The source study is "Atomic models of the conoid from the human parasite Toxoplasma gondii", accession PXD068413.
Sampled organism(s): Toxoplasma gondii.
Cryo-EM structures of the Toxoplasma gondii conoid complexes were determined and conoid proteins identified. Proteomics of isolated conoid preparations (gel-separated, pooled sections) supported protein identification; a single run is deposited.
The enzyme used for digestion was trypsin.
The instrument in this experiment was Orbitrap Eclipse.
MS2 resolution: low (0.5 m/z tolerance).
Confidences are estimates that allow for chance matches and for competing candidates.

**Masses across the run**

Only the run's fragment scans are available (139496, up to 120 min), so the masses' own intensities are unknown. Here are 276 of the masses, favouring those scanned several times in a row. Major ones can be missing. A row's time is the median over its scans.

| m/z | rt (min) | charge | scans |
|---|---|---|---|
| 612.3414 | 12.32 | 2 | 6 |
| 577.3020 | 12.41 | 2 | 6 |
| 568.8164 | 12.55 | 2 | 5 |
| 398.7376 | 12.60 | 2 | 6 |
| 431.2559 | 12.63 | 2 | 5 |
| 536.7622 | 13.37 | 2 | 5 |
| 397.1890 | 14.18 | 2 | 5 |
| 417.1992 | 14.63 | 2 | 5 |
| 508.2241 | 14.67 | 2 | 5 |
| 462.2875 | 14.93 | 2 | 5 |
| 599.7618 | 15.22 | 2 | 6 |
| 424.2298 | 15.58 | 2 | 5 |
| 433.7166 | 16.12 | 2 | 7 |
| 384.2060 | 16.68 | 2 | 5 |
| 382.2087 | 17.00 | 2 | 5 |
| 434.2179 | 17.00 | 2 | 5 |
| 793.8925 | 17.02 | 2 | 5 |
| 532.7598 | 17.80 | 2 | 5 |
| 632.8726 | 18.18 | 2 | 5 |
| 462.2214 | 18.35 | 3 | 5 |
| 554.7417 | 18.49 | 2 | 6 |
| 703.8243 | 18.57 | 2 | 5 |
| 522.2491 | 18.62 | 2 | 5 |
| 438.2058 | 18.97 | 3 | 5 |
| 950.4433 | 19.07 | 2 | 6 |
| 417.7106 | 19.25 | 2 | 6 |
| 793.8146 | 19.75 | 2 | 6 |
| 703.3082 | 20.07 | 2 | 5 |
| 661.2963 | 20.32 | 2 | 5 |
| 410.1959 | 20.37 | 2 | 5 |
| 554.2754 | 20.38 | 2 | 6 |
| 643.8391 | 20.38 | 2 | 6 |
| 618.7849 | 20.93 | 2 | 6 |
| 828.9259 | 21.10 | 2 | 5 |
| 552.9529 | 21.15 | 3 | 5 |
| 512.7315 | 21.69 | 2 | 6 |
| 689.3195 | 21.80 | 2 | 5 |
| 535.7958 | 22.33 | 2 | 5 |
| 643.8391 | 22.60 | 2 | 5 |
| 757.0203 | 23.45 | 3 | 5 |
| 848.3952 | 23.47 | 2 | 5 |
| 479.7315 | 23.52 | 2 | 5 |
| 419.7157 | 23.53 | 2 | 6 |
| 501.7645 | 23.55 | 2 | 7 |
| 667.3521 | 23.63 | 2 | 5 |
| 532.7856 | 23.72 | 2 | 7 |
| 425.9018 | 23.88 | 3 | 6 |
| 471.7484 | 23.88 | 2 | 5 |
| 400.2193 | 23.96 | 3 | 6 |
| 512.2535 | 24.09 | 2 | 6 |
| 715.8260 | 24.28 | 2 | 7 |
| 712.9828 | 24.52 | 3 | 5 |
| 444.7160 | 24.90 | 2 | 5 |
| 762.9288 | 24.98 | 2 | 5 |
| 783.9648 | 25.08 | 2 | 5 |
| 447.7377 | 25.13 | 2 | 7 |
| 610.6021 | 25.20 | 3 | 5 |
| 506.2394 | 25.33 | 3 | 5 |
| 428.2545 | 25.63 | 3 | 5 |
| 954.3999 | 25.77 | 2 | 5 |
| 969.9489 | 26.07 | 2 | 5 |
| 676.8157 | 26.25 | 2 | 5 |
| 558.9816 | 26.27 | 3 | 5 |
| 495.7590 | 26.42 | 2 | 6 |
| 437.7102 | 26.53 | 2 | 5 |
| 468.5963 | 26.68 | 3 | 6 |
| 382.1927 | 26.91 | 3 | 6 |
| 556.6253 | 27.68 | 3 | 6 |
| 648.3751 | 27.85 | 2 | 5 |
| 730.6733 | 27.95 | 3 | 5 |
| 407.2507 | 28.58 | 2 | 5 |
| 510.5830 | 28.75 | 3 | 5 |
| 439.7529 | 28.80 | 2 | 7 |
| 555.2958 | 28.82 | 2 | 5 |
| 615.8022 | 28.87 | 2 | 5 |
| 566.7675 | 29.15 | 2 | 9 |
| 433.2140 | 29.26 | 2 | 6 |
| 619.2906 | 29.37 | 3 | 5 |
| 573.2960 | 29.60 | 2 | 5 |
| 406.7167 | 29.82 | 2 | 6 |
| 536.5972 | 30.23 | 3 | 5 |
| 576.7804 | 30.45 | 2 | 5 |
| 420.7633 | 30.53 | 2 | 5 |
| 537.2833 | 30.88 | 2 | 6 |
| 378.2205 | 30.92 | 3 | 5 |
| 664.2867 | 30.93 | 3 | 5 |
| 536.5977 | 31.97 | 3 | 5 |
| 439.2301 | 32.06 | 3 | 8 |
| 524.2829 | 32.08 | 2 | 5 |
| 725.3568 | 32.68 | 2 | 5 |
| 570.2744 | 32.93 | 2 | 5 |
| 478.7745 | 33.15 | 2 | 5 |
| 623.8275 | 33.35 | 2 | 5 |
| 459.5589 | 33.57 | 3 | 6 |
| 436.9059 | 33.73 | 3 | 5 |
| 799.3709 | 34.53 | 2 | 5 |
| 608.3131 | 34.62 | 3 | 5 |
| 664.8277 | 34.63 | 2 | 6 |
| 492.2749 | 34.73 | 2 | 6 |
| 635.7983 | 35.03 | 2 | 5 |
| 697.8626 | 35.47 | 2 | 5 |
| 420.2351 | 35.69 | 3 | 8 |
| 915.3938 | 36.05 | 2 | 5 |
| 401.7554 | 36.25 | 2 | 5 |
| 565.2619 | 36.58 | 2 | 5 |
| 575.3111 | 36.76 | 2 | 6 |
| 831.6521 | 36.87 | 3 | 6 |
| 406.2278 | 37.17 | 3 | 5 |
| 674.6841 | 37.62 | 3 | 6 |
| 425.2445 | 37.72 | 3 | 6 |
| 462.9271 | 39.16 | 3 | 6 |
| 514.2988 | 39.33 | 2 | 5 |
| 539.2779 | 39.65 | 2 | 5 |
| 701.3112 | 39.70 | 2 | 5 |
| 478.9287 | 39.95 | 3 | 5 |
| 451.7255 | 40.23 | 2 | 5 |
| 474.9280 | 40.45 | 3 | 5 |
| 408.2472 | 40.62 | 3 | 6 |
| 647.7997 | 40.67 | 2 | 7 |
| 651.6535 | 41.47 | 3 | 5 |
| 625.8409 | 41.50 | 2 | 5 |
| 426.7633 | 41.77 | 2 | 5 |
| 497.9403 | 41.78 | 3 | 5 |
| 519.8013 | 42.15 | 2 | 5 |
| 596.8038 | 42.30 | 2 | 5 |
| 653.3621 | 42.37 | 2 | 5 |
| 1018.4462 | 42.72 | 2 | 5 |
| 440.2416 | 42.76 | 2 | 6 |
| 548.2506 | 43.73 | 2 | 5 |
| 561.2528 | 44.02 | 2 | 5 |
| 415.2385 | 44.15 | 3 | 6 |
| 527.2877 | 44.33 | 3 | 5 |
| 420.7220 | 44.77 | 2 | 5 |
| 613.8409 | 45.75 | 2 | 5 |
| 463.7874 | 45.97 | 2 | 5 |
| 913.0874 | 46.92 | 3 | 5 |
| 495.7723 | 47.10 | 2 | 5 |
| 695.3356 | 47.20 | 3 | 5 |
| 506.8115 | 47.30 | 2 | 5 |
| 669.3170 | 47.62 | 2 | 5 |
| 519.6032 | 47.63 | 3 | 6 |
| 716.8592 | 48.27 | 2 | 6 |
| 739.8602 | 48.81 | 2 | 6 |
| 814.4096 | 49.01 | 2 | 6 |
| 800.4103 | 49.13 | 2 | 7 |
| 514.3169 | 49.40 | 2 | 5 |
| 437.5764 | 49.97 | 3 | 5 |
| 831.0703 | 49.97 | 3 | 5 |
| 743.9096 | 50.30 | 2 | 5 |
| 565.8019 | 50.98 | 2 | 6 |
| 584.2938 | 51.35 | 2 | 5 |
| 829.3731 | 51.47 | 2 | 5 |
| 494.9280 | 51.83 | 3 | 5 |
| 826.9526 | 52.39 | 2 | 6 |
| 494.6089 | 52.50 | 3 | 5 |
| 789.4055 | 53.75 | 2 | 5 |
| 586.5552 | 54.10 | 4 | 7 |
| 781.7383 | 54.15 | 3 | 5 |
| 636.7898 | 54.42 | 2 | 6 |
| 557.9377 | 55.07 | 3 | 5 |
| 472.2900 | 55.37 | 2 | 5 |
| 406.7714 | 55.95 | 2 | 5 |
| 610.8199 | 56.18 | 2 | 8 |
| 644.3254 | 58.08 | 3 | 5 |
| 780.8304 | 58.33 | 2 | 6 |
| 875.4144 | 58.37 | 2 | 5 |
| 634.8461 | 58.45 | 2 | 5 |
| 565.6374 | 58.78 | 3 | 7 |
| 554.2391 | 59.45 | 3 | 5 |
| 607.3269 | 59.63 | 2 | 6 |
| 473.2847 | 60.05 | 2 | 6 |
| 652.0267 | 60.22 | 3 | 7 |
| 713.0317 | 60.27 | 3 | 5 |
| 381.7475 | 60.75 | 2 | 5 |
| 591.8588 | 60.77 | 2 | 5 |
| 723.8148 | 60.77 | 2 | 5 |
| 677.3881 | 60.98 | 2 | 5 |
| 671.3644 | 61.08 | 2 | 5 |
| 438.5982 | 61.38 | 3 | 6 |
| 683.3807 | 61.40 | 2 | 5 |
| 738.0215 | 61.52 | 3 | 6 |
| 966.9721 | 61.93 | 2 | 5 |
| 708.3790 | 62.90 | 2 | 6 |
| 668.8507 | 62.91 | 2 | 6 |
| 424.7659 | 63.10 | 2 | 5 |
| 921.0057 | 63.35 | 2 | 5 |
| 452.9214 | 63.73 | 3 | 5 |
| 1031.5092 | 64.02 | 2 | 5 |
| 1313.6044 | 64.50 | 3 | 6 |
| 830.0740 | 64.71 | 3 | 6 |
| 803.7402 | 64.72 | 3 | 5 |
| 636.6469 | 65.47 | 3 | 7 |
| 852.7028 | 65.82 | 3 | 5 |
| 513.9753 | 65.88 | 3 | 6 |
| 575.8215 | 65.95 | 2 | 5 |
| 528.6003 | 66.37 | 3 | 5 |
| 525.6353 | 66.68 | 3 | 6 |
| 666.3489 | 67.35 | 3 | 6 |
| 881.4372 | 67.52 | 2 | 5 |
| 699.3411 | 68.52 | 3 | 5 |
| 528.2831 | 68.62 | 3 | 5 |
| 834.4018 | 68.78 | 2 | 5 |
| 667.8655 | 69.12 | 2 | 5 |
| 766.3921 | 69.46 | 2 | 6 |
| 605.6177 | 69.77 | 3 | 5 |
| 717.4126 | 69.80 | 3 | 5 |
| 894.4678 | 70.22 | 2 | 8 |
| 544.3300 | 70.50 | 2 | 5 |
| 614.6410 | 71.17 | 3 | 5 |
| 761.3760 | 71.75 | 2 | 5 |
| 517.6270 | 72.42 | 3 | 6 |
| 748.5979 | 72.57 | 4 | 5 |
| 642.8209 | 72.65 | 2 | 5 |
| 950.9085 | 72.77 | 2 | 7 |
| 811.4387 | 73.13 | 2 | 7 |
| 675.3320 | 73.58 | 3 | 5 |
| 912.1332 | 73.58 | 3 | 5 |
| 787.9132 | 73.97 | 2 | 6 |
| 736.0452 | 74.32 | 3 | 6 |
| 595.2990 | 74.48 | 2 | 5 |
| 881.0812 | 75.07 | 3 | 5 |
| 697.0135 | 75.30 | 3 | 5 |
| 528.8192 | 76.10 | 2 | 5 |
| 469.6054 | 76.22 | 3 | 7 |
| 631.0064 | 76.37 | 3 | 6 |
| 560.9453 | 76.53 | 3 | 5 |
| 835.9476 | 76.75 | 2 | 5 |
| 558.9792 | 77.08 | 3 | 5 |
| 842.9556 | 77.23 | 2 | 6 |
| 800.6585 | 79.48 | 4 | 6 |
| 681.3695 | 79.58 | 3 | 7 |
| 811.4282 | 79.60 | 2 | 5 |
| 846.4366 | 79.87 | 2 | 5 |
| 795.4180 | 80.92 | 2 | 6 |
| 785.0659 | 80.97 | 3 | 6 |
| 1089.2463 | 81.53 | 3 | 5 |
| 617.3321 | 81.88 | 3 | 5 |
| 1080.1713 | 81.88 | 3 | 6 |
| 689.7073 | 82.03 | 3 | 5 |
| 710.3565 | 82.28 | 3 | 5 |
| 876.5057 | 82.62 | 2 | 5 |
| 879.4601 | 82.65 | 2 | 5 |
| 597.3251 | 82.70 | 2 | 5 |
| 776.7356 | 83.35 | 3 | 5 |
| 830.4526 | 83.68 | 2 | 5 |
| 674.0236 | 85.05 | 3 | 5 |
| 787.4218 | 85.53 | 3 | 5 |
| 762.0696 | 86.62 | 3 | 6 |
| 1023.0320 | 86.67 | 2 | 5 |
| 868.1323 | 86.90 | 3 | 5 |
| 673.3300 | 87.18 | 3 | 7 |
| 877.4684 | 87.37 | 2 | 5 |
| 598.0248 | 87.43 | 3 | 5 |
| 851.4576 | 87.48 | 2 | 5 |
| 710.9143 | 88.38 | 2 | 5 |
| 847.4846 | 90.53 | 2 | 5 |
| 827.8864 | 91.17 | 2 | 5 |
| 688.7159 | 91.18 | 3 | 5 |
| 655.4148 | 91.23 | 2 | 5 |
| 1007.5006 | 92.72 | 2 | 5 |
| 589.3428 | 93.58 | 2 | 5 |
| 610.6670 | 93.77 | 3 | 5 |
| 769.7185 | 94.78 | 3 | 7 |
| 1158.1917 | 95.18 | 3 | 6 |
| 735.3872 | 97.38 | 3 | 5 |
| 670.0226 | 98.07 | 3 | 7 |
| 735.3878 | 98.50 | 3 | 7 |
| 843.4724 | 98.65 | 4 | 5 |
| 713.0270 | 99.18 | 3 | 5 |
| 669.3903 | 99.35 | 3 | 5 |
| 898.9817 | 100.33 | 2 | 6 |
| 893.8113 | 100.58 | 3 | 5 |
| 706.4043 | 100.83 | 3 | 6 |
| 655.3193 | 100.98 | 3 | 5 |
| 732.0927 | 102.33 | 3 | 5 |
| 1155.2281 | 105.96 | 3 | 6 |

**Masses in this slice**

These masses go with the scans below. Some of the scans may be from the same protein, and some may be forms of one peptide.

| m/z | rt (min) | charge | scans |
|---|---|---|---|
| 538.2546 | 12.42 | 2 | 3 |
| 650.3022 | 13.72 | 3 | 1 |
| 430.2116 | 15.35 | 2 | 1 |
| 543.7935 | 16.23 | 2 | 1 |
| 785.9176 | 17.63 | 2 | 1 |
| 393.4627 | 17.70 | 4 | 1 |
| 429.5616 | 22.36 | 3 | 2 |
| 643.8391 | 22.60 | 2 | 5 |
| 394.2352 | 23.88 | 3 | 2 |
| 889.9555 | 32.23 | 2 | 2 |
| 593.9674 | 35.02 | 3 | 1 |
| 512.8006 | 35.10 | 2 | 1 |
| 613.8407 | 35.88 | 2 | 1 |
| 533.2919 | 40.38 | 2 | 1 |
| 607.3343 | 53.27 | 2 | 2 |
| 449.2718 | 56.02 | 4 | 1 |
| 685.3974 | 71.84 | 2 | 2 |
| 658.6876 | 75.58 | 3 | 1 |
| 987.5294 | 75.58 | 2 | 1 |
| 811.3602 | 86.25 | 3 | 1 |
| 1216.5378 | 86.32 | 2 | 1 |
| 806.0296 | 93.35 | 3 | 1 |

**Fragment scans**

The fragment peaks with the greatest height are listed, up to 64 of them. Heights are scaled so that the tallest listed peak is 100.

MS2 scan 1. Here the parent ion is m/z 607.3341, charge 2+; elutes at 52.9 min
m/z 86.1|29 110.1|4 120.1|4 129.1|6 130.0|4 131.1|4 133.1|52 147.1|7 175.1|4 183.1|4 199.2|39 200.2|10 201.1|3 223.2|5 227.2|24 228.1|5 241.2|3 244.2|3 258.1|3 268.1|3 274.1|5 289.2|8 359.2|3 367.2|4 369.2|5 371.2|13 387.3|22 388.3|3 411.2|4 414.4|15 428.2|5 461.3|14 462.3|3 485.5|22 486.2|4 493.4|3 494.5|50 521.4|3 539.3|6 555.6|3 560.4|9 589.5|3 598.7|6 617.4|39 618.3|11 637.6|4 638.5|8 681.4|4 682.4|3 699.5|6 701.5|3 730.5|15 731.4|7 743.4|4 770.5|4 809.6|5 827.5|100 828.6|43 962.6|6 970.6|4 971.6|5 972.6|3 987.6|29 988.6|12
Fragment annotation: 129.1 y1-H2O+ | 147.1 y1+ | 199.2 a2+ | 227.2 b2+ | 289.2 y3+ | 359.2 a3+ | 369.2 b3-H2O+ | 387.3 b3+ | 388.3 b3+ iso1 | 414.4 y9++ | 461.3 y5+ | 462.3 y5+ iso1 | 485.5 y10-H2O++ | 494.5 y10++ | 560.4 y6+ | 617.4 y7+ | 618.3 y7+ iso1 | 730.5 y8+ | 731.4 y8+ iso1 | 809.6 y9-H2O+ | 827.5 y9+ | 828.6 y9+ iso1 | 970.6 y10-NH3+ | 987.6 y10+ | 988.6 y10+ iso1
Match: LLC(+57.02)PLGVGDAAK
How sure: almost certain

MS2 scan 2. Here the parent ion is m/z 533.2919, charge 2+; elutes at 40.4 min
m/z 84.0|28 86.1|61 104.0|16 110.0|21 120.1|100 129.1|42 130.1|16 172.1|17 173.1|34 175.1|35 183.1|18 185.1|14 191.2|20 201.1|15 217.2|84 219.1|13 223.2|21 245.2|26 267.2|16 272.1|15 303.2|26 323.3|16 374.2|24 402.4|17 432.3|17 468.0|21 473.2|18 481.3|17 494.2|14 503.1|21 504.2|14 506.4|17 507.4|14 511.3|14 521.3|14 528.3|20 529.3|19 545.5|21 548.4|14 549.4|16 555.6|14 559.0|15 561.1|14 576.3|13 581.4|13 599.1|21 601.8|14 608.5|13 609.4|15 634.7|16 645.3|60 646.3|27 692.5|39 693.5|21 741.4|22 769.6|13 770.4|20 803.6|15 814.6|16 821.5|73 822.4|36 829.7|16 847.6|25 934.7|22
Fragment annotation: 86.1 imm L/I | 120.1 imm F | 175.1 y1+ | 217.2 a2+ | 245.2 b2+ | 303.2 y2+ | 374.2 b3+ | 432.3 y3+ | 468.0 y7++ | 521.3 b4+ | 545.5 y4+ | 692.5 y5+ | 693.5 y5+ iso1 | 803.6 y6-H2O+ | 821.5 y6+ | 822.4 y6+ iso1 | 934.7 y7+
Match: MLEFIEKR
How sure: almost certain

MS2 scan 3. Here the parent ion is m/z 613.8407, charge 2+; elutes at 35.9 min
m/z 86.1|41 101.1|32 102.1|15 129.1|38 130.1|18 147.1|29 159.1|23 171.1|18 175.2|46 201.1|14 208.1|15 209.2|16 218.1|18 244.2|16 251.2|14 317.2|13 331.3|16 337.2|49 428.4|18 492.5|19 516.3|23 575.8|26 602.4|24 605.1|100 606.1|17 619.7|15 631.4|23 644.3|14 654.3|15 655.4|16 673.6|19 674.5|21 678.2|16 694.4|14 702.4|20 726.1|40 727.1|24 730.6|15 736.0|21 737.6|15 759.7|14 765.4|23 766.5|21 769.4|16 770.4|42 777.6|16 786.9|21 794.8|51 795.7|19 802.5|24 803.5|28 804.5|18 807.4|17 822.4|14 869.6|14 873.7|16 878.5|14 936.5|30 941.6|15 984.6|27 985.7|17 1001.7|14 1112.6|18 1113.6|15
Fragment annotation: 86.1 imm L/I | 101.1 a1+ | 129.1 y1-H2O+ | 147.1 y1+ | 201.1 y2-NH3+ | 208.1 b2-H2O+ | 209.2 b2-NH3+ | 218.1 y2+ | 331.3 y3+ | 337.2 y7++ or b3-NH3+ | 602.4 y6+ | 605.1 p-H2O++ | 673.6 y7+ | 694.4 b7-H2O+ | 765.4 b8-H2O+ | 802.5 y8+ | 873.7 y9+ | 878.5 b9-H2O+ | 984.6 y10-NH3+ | 985.7 y10-NH3+ iso1 | 1001.7 y10+
Match: QPQAEASALLAK
How sure: almost certain

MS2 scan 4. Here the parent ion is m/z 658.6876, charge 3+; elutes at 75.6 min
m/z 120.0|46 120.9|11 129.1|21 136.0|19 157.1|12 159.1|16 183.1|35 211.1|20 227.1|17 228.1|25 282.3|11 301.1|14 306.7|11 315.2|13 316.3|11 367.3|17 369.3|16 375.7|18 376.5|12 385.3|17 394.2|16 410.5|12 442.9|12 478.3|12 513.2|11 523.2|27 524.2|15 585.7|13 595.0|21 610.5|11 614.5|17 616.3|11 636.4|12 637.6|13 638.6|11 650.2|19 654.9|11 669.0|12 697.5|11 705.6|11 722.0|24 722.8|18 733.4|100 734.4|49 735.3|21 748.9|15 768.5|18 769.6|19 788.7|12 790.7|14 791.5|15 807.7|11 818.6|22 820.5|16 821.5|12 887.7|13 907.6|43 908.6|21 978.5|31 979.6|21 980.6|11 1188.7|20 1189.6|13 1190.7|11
Fragment annotation: 157.1 y1-H2O+ | 211.1 b2-NH3+ | 228.1 b2+ | 315.2 b3+ | 367.3 y7++ | 523.2 y5+ | 595.0 y12++ | 636.4 y6+ | 733.4 y7+ | 734.4 y7+ iso1 | 768.5 b8-H2O+ | 820.5 y8+ | 907.6 y9+ | 908.6 y9+ iso1 | 978.5 y10+ | 979.6 y10+ iso1 | 1188.7 y12+ | 1189.6 y12+ iso1
Match: VQSLLASSPLASSPLSSSSR
How sure: almost certain

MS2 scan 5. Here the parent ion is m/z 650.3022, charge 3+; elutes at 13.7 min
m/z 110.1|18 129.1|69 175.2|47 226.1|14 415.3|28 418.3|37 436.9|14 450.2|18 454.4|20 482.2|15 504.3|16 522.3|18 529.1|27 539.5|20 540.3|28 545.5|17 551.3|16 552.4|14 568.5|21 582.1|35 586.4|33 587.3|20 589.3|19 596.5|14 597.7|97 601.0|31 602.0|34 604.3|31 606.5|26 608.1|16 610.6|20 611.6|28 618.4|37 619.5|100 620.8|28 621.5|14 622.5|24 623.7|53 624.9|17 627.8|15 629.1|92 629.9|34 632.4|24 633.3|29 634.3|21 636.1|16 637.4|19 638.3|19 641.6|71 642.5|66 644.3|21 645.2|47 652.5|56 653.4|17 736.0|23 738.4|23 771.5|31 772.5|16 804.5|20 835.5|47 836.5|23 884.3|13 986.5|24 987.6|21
Fragment annotation: 175.2 y1+ | 415.3 b4+ | 418.3 y7++ | 482.2 y8++ | 604.3 y10++ | 606.5 b11++ | 637.4 y5+ | 641.6 b6+ | 738.4 y6+ | 835.5 y7+ | 836.5 y7+ iso1 | 986.5 b9+
Match: KGNDPETEDKPTVEM(+15.99)SR
How sure: almost certain

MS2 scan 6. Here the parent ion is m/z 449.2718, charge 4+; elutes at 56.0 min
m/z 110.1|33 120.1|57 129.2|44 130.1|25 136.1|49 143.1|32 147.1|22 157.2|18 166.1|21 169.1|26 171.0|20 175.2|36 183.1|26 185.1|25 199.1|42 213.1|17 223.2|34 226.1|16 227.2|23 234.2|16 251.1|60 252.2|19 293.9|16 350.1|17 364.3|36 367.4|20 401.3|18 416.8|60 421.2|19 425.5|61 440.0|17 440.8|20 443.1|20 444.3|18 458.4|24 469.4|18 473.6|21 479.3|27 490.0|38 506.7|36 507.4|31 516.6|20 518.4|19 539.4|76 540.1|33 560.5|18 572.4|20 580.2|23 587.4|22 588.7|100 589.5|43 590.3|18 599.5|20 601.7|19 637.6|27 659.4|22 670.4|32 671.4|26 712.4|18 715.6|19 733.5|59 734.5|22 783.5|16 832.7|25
Fragment annotation: 110.1 imm H | 120.1 imm F | 129.2 y1-H2O+ | 147.1 y1+ | 223.2 a2+ | 251.1 b2+ | 293.9 y5++ | 364.3 b3+ | 367.4 y6++ | 416.8 y7++ | 425.5 b7++ | 659.4 y11++ | 733.5 y6+ | 734.5 y6+ iso1
Match: LHLLDKELVFSRPVK
How sure: almost certain

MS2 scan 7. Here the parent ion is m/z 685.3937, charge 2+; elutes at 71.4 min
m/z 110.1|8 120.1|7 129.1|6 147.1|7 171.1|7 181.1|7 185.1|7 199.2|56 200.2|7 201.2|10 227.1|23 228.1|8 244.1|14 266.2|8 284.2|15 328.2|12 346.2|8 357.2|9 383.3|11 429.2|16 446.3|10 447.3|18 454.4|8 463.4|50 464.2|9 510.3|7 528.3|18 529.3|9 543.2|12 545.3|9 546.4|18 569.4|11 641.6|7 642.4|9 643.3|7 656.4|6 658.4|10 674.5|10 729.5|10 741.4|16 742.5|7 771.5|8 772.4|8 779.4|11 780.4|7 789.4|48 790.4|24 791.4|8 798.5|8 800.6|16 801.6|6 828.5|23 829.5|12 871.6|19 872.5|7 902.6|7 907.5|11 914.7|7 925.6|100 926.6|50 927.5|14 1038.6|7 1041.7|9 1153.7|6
Fragment annotation: 171.1 b2+ | 244.1 y2-H2O+ | 429.2 y4-NH3+ | 446.3 y4+ | 528.3 y5-NH3+ | 545.3 y5+ | 658.4 y6+ | 729.5 y7+ | 800.6 y8+ | 801.6 y8+ iso1 | 871.6 y9+ | 872.5 y9+ iso1 | 1041.7 y11+
Match: GLSAGLAAALVSPSR
How sure: highly likely

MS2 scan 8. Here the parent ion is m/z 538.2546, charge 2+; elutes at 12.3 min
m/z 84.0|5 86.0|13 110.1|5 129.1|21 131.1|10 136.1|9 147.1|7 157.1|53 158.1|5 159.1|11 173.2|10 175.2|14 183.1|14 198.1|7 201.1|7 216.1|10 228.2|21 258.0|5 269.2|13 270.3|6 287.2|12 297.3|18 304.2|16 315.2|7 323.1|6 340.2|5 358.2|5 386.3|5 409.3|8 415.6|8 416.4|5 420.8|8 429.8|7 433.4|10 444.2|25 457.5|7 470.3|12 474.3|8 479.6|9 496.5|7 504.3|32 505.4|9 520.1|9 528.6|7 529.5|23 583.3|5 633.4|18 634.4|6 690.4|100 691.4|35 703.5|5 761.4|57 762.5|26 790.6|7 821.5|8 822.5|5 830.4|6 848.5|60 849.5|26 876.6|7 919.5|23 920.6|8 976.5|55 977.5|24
Fragment annotation: 129.1 a2+ | 157.1 b2+ | 175.2 y1+ | 228.2 b3+ | 287.2 a4+ or y2-NH3+ | 297.3 b4-H2O+ | 304.2 y2+ | 315.2 b4+ | 386.3 b5+ | 433.4 y3+ | 504.3 y4+ | 505.4 y4+ iso1 | 529.5 p-H2O++ | 633.4 y5+ | 634.4 y5+ iso1 | 690.4 y6+ | 691.4 y6+ iso1 | 761.4 y7+ | 762.5 y7+ iso1 | 830.4 y8-H2O+ | 848.5 y8+ | 849.5 y8+ iso1 | 919.5 y9+ | 920.6 y9+ iso1 | 976.5 y10+ | 977.5 y10+ iso1
Match: VGASAGEAEER
How sure: almost certain

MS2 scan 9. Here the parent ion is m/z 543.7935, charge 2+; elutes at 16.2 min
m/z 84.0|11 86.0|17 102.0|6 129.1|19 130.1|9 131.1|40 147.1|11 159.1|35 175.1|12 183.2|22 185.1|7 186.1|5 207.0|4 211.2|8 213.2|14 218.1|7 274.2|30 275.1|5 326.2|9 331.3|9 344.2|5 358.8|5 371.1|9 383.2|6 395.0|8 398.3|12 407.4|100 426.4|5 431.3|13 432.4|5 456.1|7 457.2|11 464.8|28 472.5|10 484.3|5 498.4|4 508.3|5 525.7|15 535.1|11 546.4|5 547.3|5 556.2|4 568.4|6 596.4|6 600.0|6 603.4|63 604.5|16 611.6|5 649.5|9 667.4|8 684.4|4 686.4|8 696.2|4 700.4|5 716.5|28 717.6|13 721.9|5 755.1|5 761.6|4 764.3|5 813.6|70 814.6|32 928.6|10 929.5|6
Fragment annotation: 86.0 imm L/I | 129.1 y1-H2O+ | 131.1 a2+ | 147.1 y1+ | 159.1 b2+ | 274.2 b3+ | 358.8 y7++ | 371.1 b4+ | 398.3 y8-H2O++ | 407.4 y8++ | 431.3 y4+ | 432.4 y4+ iso1 | 464.8 y9++ | 484.3 b5+ | 535.1 p-H2O++ | 546.4 y5+ | 603.4 y6+ | 604.5 y6+ iso1 | 716.5 y7+ | 717.6 y7+ iso1 | 813.6 y8+ | 814.6 y8+ iso1 | 928.6 y9+ | 929.5 y9+ iso1
Match: SADPLGDGKVK
How sure: almost certain

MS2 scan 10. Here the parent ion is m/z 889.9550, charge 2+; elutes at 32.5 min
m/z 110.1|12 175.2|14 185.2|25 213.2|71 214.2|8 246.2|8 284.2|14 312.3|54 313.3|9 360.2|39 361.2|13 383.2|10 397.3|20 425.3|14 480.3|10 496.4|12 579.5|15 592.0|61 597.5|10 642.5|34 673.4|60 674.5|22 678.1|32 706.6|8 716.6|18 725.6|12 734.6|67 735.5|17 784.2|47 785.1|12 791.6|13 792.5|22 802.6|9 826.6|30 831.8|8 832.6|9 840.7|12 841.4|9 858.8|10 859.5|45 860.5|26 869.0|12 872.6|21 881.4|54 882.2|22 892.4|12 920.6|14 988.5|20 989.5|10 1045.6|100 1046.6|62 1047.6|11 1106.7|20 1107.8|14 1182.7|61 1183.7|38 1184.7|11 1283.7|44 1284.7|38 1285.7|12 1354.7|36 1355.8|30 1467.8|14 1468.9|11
Fragment annotation: 110.1 imm H | 175.2 y1+ | 185.2 a2+ | 213.2 b2+ | 246.2 y2+ | 284.2 a3+ | 312.3 b3+ | 360.2 y3+ | 361.2 y3+ iso1 | 425.3 b4+ | 496.4 b5+ | 579.5 b6-H2O+ | 592.0 y11++ | 597.5 b6+ | 642.5 y12++ | 673.4 y6+ | 674.5 y6+ iso1 | 678.1 y13++ | 706.6 a7+ | 716.6 b7-H2O+ | 725.6 y14-H2O++ | 734.6 b7+ | 735.5 b7+ iso1 | 784.2 y15++ | 791.6 b8+ | 802.6 y7+ | 840.7 y16++ | 859.5 y8+ | 860.5 y8+ iso1 | 881.4 p-H2O++ | 920.6 b9+ | 988.5 y9+ | 989.5 y9+ iso1 | 1045.6 y10+ | 1046.6 y10+ iso1 | 1106.7 b11+ | 1107.8 b11+ iso1 | 1182.7 y11+ | 1183.7 y11+ iso1 | 1283.7 y12+ | 1284.7 y12+ iso1 | 1354.7 y13+ | 1355.8 y13+ iso1 | 1467.8 y14+ | 1468.9 y14+ iso1
Match: VLVLATHGEGEPTDNAR
How sure: almost certain

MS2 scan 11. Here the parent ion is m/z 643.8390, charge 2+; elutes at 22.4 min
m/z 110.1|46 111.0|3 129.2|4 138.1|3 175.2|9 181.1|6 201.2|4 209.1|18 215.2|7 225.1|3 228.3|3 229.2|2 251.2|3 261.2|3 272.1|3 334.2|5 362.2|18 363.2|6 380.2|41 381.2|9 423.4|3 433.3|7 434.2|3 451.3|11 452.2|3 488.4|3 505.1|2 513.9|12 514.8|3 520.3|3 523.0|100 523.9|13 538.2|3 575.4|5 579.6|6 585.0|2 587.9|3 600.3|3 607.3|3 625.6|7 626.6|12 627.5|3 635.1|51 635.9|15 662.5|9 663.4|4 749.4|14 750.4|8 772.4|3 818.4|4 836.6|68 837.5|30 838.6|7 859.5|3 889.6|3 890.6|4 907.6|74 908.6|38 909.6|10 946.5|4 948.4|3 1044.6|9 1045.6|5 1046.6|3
Fragment annotation: 110.1 imm H | 175.2 y1+ | 215.2 a2+ | 225.1 b2-H2O+ | 362.2 b3-H2O+ | 380.2 b3+ | 381.2 b3+ iso1 | 423.4 a4+ | 433.3 b4-H2O+ | 451.3 b4+ | 452.2 b4+ iso1 | 488.4 y4+ | 513.9 y10-H2O++ | 520.3 b5-H2O+ | 523.0 y10++ | 538.2 b5+ | 575.4 y5+ | 607.3 b6-H2O+ | 635.1 p-H2O++ | 662.5 y6+ | 663.4 y6+ iso1 | 749.4 y7+ | 750.4 y7+ iso1 | 818.4 y8-H2O+ | 836.6 y8+ | 837.5 y8+ iso1 | 889.6 y9-H2O+ | 890.6 y9-NH3+ | 907.6 y9+ | 908.6 y9+ iso1 | 1044.6 y10+ | 1045.6 y10+ iso1
Match: ELHASSSSSLLR
How sure: almost certain

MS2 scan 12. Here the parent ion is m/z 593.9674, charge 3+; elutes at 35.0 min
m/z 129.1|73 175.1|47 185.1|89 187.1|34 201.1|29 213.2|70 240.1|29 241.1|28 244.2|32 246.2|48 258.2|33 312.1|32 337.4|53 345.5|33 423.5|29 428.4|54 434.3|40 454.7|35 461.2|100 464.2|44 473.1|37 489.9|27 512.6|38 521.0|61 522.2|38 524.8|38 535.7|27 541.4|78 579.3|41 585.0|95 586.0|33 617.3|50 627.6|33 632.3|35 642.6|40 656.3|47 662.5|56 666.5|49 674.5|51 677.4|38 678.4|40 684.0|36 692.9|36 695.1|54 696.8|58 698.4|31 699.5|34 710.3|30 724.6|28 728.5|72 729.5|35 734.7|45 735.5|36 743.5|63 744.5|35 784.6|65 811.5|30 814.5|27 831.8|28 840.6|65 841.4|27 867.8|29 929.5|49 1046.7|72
Compared with scan 10, the neutral mass is about 0.98 Da heavier. The peaks in common include scan 10's b2+, y1+, y2+, y13++ and y15++.
Fragment annotation: 175.1 y1+ | 213.2 b2+ | 246.2 y2+ | 461.2 b9++ | 674.5 y6+ | 678.4 y13++ | 710.3 b14++ | 734.7 b7+ or y14++ | 784.6 y15++ | 1046.7 y10+
Match: VLVLATHGEGEPTDN(+0.98)AR
How sure: highly likely

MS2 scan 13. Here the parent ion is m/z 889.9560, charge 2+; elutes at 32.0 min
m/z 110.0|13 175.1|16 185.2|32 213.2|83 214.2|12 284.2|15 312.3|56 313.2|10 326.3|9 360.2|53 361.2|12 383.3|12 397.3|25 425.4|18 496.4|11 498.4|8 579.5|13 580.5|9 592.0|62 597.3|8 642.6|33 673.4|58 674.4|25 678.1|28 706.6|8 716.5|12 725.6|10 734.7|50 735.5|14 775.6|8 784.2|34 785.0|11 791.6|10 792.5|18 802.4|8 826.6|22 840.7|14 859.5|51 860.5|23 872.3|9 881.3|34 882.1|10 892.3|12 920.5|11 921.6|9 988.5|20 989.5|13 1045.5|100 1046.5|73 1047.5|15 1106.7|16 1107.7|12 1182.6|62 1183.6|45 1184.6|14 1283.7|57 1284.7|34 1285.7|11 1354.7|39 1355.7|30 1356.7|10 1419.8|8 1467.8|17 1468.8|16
The same precursor as scan 10 and at about the same time. Recurring here: that scan's y11++, y12+, y12++, y13+, y13++, y14+, y15++ and y16++.
Fragment annotation: 110.0 imm H | 175.1 y1+ | 185.2 a2+ | 213.2 b2+ | 284.2 a3+ | 312.3 b3+ | 360.2 y3+ | 361.2 y3+ iso1 | 397.3 a4+ | 425.4 b4+ | 496.4 b5+ | 579.5 b6-H2O+ | 592.0 y11++ | 597.3 b6+ | 642.6 y12++ | 673.4 y6+ | 674.4 y6+ iso1 | 678.1 y13++ | 706.6 a7+ | 716.5 b7-H2O+ | 734.7 y14++ or b7+ | 784.2 y15++ | 791.6 b8+ | 802.4 y7+ | 840.7 y16++ | 859.5 y8+ | 860.5 y8+ iso1 | 881.3 p-H2O++ | 920.5 b9+ | 988.5 y9+ | 989.5 y9+ iso1 | 1045.5 y10+ | 1046.5 y10+ iso1 | 1106.7 b11+ | 1107.7 b11+ iso1 | 1182.6 y11+ | 1183.6 y11+ iso1 | 1283.7 y12+ | 1284.7 y12+ iso1 | 1354.7 y13+ | 1355.7 y13+ iso1 | 1419.8 b14+ | 1467.8 y14+ | 1468.8 y14+ iso1
Match: VLVLATHGEGEPTDNAR
How sure: almost certain

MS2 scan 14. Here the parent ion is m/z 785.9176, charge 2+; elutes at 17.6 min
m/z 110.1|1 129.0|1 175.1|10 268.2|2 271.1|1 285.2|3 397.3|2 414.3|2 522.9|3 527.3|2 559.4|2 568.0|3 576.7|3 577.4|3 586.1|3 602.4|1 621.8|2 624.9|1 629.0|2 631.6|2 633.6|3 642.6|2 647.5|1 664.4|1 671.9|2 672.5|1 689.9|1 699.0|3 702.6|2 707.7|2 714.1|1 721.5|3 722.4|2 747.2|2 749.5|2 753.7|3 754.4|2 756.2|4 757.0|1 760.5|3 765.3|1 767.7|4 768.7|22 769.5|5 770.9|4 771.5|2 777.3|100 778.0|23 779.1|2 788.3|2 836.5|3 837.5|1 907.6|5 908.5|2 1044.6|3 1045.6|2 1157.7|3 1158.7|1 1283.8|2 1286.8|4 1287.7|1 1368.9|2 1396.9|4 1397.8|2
Against scan 11, the neutral mass is about 284.16 Da heavier. The peaks in common include that scan's y1+, y8+, y9+, y10+ and y10++.
Fragment annotation: 175.1 y1+ | 268.2 b2-NH3+ | 285.2 b2+ | 397.3 b3-NH3+ | 522.9 y10++ | 699.0 b13++ | 777.3 p-H2O++ | 836.5 y8+ | 837.5 y8+ iso1 | 907.6 y9+ | 908.5 y9+ iso1 | 1044.6 y10+ | 1045.6 y10+ iso1 | 1157.7 y11+ | 1158.7 y11+ iso1 | 1283.8 b12+ | 1286.8 y12+ | 1287.7 y12+ iso1 | 1368.9 a13+ | 1396.9 b13+ | 1397.8 b13+ iso1
Match: QRELHASSSSSLLR
How sure: almost certain

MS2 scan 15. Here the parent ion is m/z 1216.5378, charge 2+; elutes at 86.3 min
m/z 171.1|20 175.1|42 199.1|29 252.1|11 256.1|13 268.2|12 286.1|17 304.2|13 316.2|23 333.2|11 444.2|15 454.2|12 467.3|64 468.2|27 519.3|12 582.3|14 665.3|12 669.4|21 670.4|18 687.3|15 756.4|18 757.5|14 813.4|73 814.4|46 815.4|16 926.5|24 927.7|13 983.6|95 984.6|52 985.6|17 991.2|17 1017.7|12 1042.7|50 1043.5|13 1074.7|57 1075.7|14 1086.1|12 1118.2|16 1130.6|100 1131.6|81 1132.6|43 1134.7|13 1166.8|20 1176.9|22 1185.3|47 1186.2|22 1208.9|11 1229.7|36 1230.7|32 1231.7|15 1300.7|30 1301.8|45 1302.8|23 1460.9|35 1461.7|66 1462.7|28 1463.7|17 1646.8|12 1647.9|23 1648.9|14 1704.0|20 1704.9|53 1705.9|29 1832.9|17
Fragment annotation: 171.1 a2+ | 175.1 y1+ | 199.1 b2+ | 268.2 b3-H2O+ | 286.1 b3+ | 304.2 y2+ | 454.2 b5+ | 467.3 y3+ | 468.2 y3+ iso1 | 582.3 y4+ | 669.4 y5+ | 756.4 y6+ | 813.4 y7+ | 814.4 y7+ iso1 | 926.5 y8+ | 983.6 y9+ | 984.6 y9+ iso1 | 1130.6 y10+ | 1131.6 y10+ iso1 | 1229.7 y11+ | 1230.7 y11+ iso1 | 1300.7 y12+ | 1460.9 y13+ | 1646.8 y14+ | 1704.0 y15+ | 1832.9 b18-H2O+
Match: TPSPAM(+15.99)QGWC(+57.02)AVFGLGSSDYER
How sure: almost certain

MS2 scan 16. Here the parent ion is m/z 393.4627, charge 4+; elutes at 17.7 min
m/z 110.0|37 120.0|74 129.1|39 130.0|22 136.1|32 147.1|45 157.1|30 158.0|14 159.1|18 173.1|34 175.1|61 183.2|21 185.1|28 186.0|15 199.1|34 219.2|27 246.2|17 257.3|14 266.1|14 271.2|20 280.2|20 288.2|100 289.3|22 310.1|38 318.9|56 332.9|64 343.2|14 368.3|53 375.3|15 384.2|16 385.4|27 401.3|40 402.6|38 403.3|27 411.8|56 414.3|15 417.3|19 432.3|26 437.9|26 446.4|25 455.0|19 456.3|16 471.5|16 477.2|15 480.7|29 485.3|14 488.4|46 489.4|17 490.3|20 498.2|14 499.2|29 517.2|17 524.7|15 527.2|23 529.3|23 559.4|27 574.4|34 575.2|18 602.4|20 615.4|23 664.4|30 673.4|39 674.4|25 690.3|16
Compared with scan 11, the neutral mass is about 284.16 Da heavier. Recurring here: that scan's y1+ and y4+. Moved by the same mass: that scan's b3+ to 664.4 (b5+ here).
Fragment annotation: 110.0 imm H | 157.1 y1-H2O+ | 175.1 y1+ | 271.2 y2-NH3+ | 288.2 y2+ | 332.9 b5++ or b9+++ | 368.3 b6++ | 375.3 y7++ | 384.2 y3-NH3+ | 401.3 y3+ | 411.8 b7++ | 414.3 b3+ | 488.4 y4+ | 489.4 y4+ iso1 | 527.2 b4+ | 664.4 b5+
Match: QRELHASSSSSLLR
How sure: almost certain

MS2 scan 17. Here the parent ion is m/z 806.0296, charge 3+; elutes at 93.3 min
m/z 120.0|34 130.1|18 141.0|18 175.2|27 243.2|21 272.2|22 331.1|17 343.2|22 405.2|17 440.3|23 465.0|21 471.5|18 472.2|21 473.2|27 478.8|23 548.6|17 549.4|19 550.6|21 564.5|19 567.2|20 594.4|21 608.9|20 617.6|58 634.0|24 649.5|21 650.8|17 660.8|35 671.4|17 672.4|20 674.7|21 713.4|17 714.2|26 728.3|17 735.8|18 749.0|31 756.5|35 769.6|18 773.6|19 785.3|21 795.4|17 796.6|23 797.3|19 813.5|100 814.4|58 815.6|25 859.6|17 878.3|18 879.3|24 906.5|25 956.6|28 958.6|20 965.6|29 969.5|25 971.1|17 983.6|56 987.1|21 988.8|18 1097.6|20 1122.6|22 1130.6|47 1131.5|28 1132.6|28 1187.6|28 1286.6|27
Compared with scan 15, the neutral mass is about 15.99 Da lighter. Shared peaks include that scan's y1+, y6+, y7+, y9+ and y10+.
Fragment annotation: 120.0 imm F | 175.2 y1+ | 594.4 b11++ | 713.4 b7+ | 756.5 y6+ | 795.4 y7-H2O+ | 813.5 y7+ | 814.4 y7+ iso1 | 956.6 b9+ | 983.6 y9+ | 1130.6 y10+ | 1131.5 y10+ iso1 | 1187.6 b11+ | 1286.6 b12+
Match: TPSPAMQGWC(+57.02)AVFGLGSSDYER
How sure: highly likely

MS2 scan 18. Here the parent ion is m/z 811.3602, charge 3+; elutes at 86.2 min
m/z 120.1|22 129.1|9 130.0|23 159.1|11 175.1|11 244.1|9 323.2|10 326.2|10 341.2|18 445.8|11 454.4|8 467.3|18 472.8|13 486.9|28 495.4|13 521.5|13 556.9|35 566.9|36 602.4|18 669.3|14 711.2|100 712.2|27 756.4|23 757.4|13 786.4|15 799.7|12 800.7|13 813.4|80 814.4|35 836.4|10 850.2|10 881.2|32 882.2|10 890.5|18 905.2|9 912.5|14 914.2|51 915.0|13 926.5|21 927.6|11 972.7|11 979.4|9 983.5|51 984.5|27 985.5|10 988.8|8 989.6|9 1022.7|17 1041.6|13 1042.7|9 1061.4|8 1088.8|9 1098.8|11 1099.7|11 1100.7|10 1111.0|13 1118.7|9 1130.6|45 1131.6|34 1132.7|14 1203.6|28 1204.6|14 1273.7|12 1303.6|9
The same neutral mass as scan 15, in a different charge state and at about the same time. Shared peaks include scan 15's y1+, y3+, y5+, y6+, y7+, y8+, y9+ and y10+.
Fragment annotation: 120.1 imm F | 159.1 imm W | 175.1 y1+ | 454.4 b5+ | 467.3 y3+ | 566.9 b10++ | 602.4 b11++ | 669.3 y5+ | 756.4 y6+ | 757.4 y6+ iso1 | 786.4 b8+ | 813.4 y7+ | 814.4 y7+ iso1 | 926.5 y8+ | 927.6 y8+ iso1 | 983.5 y9+ | 984.5 y9+ iso1 | 1130.6 y10+ | 1131.6 y10+ iso1 | 1203.6 b11+ | 1204.6 b11+ iso1
Match: TPSPAM(+15.99)QGWC(+57.02)AVFGLGSSDYER
How sure: almost certain

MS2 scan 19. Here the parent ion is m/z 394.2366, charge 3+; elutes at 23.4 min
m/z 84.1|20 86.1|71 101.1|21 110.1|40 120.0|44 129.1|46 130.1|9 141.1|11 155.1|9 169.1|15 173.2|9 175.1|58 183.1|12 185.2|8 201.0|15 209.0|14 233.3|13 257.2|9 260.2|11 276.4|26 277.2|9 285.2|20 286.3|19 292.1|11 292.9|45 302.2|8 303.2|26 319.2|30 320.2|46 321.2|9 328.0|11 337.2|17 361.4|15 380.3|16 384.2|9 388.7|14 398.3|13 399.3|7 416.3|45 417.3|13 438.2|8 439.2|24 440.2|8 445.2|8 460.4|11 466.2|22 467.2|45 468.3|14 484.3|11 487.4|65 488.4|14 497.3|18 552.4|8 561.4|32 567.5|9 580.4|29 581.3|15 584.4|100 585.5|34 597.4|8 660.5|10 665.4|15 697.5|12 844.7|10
Fragment annotation: 86.1 imm L/I | 101.1 a1+ | 110.1 imm H | 120.0 imm F | 169.1 b3++ | 175.1 y1+ | 183.1 b2-NH3+ | 285.2 y2-H2O+ | 292.9 y5++ | 303.2 y2+ | 319.2 b3-H2O+ | 337.2 b3+ | 398.3 y3-H2O+ | 416.3 y3+ | 417.3 y3+ iso1 | 466.2 b4-H2O+ | 467.2 b4-NH3+ | 468.3 b4-NH3+ iso1 | 484.3 b4+ | 487.4 y4+ | 488.4 y4+ iso1 | 584.4 y5+ | 585.5 y5+ iso1 | 597.4 b5+ | 697.5 y6+ | 844.7 y7+
Match: QAHFLPALKR
How sure: almost certain

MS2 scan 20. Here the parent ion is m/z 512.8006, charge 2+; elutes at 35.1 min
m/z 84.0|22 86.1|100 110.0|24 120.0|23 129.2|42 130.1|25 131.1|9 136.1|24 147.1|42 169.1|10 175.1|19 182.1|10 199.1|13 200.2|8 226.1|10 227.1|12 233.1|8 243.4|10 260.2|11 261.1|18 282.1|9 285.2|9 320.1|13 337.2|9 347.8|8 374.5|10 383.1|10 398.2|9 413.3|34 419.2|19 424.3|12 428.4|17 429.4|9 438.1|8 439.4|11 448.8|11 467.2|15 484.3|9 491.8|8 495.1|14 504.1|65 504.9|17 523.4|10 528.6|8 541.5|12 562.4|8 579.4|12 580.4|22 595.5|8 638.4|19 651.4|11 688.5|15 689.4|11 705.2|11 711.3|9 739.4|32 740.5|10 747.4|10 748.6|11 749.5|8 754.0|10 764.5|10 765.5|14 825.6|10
Against scan 19, this peptide measures about 156.10 Da lighter. Shared peaks include that scan's b3+ and b4+. Shifted by that mass: that scan's y2+ to 147.1 (y1+ here), y3+ to 260.2 (y2+ here), y5+ to 428.4 (y4+ here), y6+ to 541.5 (y5+ here), y7+ to 688.5 (y6+ here).
Fragment annotation: 86.1 imm L/I | 110.0 imm H | 120.0 imm F | 129.2 y1-H2O+ | 147.1 y1+ | 182.1 b2-H2O+ | 200.2 b2+ | 260.2 y2+ | 320.1 b3-NH3+ | 337.2 b3+ | 347.8 b6++ | 413.3 y7++ | 428.4 y4+ | 448.8 y8++ | 484.3 b4+ | 504.1 p-H2O++ | 541.5 y5+ | 579.4 b5-H2O+ | 580.4 b5-NH3+ | 688.5 y6+ | 747.4 b7-H2O+ | 765.5 b7+ | 825.6 y7+
Match: QAHFLPALK
How sure: almost certain

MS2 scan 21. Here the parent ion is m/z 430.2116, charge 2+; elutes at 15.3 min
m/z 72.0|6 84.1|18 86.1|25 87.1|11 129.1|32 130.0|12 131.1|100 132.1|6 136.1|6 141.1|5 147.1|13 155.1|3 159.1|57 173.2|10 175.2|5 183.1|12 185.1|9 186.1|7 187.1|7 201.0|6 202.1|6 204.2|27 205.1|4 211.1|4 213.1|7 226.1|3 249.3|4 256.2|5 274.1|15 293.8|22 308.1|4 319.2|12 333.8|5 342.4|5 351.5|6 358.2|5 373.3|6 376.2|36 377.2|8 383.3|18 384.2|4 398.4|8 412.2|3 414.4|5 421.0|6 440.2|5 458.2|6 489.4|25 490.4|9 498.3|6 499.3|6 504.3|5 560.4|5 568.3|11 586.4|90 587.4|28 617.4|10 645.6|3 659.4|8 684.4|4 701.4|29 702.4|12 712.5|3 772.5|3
Relative to scan 9, the neutral mass is about 227.16 Da lighter. Recurring here: scan 9's b2+, b3+ and y1+. Moved by the same mass: that scan's y4+ to 204.2 (y2+ here), y5+ to 319.2 (y3+ here), y6+ to 376.2 (y4+ here), y7+ to 489.4 (y5+ here), y8+ to 586.4 (y6+ here).
Fragment annotation: 86.1 imm L/I | 129.1 y1-H2O+ | 131.1 a2+ | 141.1 b2-H2O+ | 147.1 y1+ | 159.1 b2+ | 204.2 y2+ | 256.2 b3-H2O+ | 274.1 b3+ | 293.8 y6++ | 319.2 y3+ | 358.2 y4-H2O+ | 376.2 y4+ | 377.2 y4+ iso1 | 489.4 y5+ | 490.4 y5+ iso1 | 568.3 y6-H2O+ | 586.4 y6+ | 587.4 y6+ iso1 | 684.4 y7-NH3+ | 701.4 y7+ | 702.4 y7+ iso1 | 772.5 y8+
Match: SADPLGDGK
How sure: almost certain

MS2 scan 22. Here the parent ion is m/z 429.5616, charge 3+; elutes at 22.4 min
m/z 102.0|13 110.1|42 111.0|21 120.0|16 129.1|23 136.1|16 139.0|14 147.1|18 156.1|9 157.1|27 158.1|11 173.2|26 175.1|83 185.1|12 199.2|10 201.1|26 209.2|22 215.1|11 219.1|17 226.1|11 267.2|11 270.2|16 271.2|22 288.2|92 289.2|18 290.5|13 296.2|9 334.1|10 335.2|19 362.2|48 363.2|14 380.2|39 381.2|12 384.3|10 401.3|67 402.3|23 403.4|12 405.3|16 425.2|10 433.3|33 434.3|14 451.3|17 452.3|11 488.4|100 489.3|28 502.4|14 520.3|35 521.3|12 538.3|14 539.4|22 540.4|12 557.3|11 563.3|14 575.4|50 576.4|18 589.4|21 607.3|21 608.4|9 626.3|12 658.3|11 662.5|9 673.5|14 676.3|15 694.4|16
The same neutral mass as scan 11, at another charge and at about the same time. Recurring here: scan 11's b3+, b4+, b5+, y1+, y4+, y5+ and y6+.
Fragment annotation: 110.1 imm H | 157.1 y1-H2O+ | 175.1 y1+ | 215.1 a2+ | 226.1 b4++ or b2-NH3+ | 271.2 y2-NH3+ | 288.2 y2+ | 362.2 b3-H2O+ | 363.2 b3-H2O+ iso1 | 380.2 b3+ | 381.2 b3+ iso1 | 384.3 y3-NH3+ | 401.3 y3+ | 402.3 y3+ iso1 | 433.3 b4-H2O+ | 451.3 b4+ | 488.4 y4+ | 489.3 y4+ iso1 | 520.3 b5-H2O+ | 521.3 b5-H2O+ iso1 | 538.3 b5+ | 575.4 y5+ | 576.4 y5+ iso1 | 607.3 b6-H2O+ | 608.4 b6-H2O+ iso1 | 662.5 y6+ | 694.4 b7-H2O+
Match: ELHASSSSSLLR
How sure: almost certain

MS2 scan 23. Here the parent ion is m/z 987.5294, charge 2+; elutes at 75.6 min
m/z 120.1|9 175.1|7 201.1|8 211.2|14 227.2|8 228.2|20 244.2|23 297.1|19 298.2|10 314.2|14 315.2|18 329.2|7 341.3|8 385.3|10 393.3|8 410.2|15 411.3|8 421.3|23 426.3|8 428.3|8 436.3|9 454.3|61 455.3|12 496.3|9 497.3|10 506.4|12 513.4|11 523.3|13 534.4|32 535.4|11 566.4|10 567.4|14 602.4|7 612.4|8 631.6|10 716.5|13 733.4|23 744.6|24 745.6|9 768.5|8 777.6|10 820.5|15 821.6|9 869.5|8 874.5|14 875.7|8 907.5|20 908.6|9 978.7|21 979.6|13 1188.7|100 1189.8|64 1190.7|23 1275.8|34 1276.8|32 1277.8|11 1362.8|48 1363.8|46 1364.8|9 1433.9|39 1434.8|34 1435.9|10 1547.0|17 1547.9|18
Same neutral mass as scan 4, in a different charge state and at about the same time. The peaks in common include scan 4's b2+, b3+, y5+, y7+, y8+, y9+ and y12+.
Fragment annotation: 175.1 y1+ | 211.2 b2-NH3+ | 228.2 b2+ | 244.2 y2-H2O+ | 297.1 b3-H2O+ | 315.2 b3+ | 410.2 b4-H2O+ | 428.3 b4+ | 436.3 y4+ | 506.4 y5-NH3+ | 513.4 a5+ | 523.3 y5+ | 612.4 b6+ | 716.5 y7-NH3+ | 733.4 y7+ | 768.5 b8-H2O+ | 820.5 y8+ | 821.6 y8+ iso1 | 907.5 y9+ | 908.6 y9+ iso1 | 1188.7 y12+ | 1189.8 y12+ iso1 | 1275.8 y13+ | 1276.8 y13+ iso1 | 1362.8 y14+ | 1363.8 y14+ iso1 | 1433.9 y15+ | 1434.8 y15+ iso1 | 1547.0 y16+ | 1547.9 y16+ iso1
Match: VQSLLASSPLASSPLSSSSR
How sure: almost certain

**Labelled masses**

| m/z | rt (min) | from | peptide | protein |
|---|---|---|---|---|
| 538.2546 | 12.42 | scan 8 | VGASAGEAEER | NADPH--hemoprotein reductase (A0A7J6JSU4) |
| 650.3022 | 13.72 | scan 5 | KGNDPETEDKPTVEM(+15.99)SR | Transmembrane protein (S8F244) |
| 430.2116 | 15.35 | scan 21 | SADPLGDGK | NADPH--hemoprotein reductase (A0A7J6JSU4) |
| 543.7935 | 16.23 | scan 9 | SADPLGDGKVK | NADPH--hemoprotein reductase (A0A7J6JSU4) |
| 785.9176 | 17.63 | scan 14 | QRELHASSSSSLLR | NADPH--hemoprotein reductase (A0A7J6JSU4) |
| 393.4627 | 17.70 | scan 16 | QRELHASSSSSLLR | NADPH--hemoprotein reductase (A0A7J6JSU4) |
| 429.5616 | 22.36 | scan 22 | ELHASSSSSLLR | NADPH--hemoprotein reductase (A0A7J6JSU4) |
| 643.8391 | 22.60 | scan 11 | ELHASSSSSLLR | NADPH--hemoprotein reductase (A0A7J6JSU4) |
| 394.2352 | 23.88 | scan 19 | QAHFLPALKR | NADPH--hemoprotein reductase (A0A7J6JSU4) |
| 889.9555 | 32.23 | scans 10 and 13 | VLVLATHGEGEPTDNAR | NADPH--hemoprotein reductase (A0A7J6JSU4) |
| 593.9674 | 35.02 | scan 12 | VLVLATHGEGEPTDN(+0.98)AR | NADPH--hemoprotein reductase (A0A7J6JSU4) |
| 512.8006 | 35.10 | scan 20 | QAHFLPALK | NADPH--hemoprotein reductase (A0A7J6JSU4) |
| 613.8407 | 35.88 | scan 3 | QPQAEASALLAK | Transmembrane protein (S8F244) |
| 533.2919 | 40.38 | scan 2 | MLEFIEKR | NADPH--hemoprotein reductase (A0A7J6JSU4) |
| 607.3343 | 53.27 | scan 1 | LLC(+57.02)PLGVGDAAK | NADPH--hemoprotein reductase (A0A7J6JSU4) |
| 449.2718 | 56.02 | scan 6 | LHLLDKELVFSRPVK | Transmembrane protein (S8F244) |
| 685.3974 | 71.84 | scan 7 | GLSAGLAAALVSPSR | Transmembrane protein (S8F244) |
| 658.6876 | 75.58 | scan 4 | VQSLLASSPLASSPLSSSSR | Transmembrane protein (S8F244) |
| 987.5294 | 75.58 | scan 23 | VQSLLASSPLASSPLSSSSR | Transmembrane protein (S8F244) |
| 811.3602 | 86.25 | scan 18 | TPSPAM(+15.99)QGWC(+57.02)AVFGLGSSDYER | NADPH--hemoprotein reductase (A0A7J6JSU4) |
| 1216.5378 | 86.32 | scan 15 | TPSPAM(+15.99)QGWC(+57.02)AVFGLGSSDYER | NADPH--hemoprotein reductase (A0A7J6JSU4) |
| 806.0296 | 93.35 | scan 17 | TPSPAMQGWC(+57.02)AVFGLGSSDYER | NADPH--hemoprotein reductase (A0A7J6JSU4) |

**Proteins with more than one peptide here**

- Scans 1, 2, 8, 9, 10, 11, 12, 13, 14, 15, 16, 17, 18, 19, 20, 21 and 22: 11 peptides of NADPH--hemoprotein reductase (TGRH88_058030, A0A7J6JSU4). These scans cover residues 52-73, 133-149, 167-188, 199-232 and 243-252 of its 949 residues.
- Scans 3, 4, 5, 6, 7 and 23: 5 peptides of Transmembrane protein (TGME49_267590, S8F244). These scans cover residues 177-196, 228-242, 281-297, 652-663 and 772-786 of its 930 residues.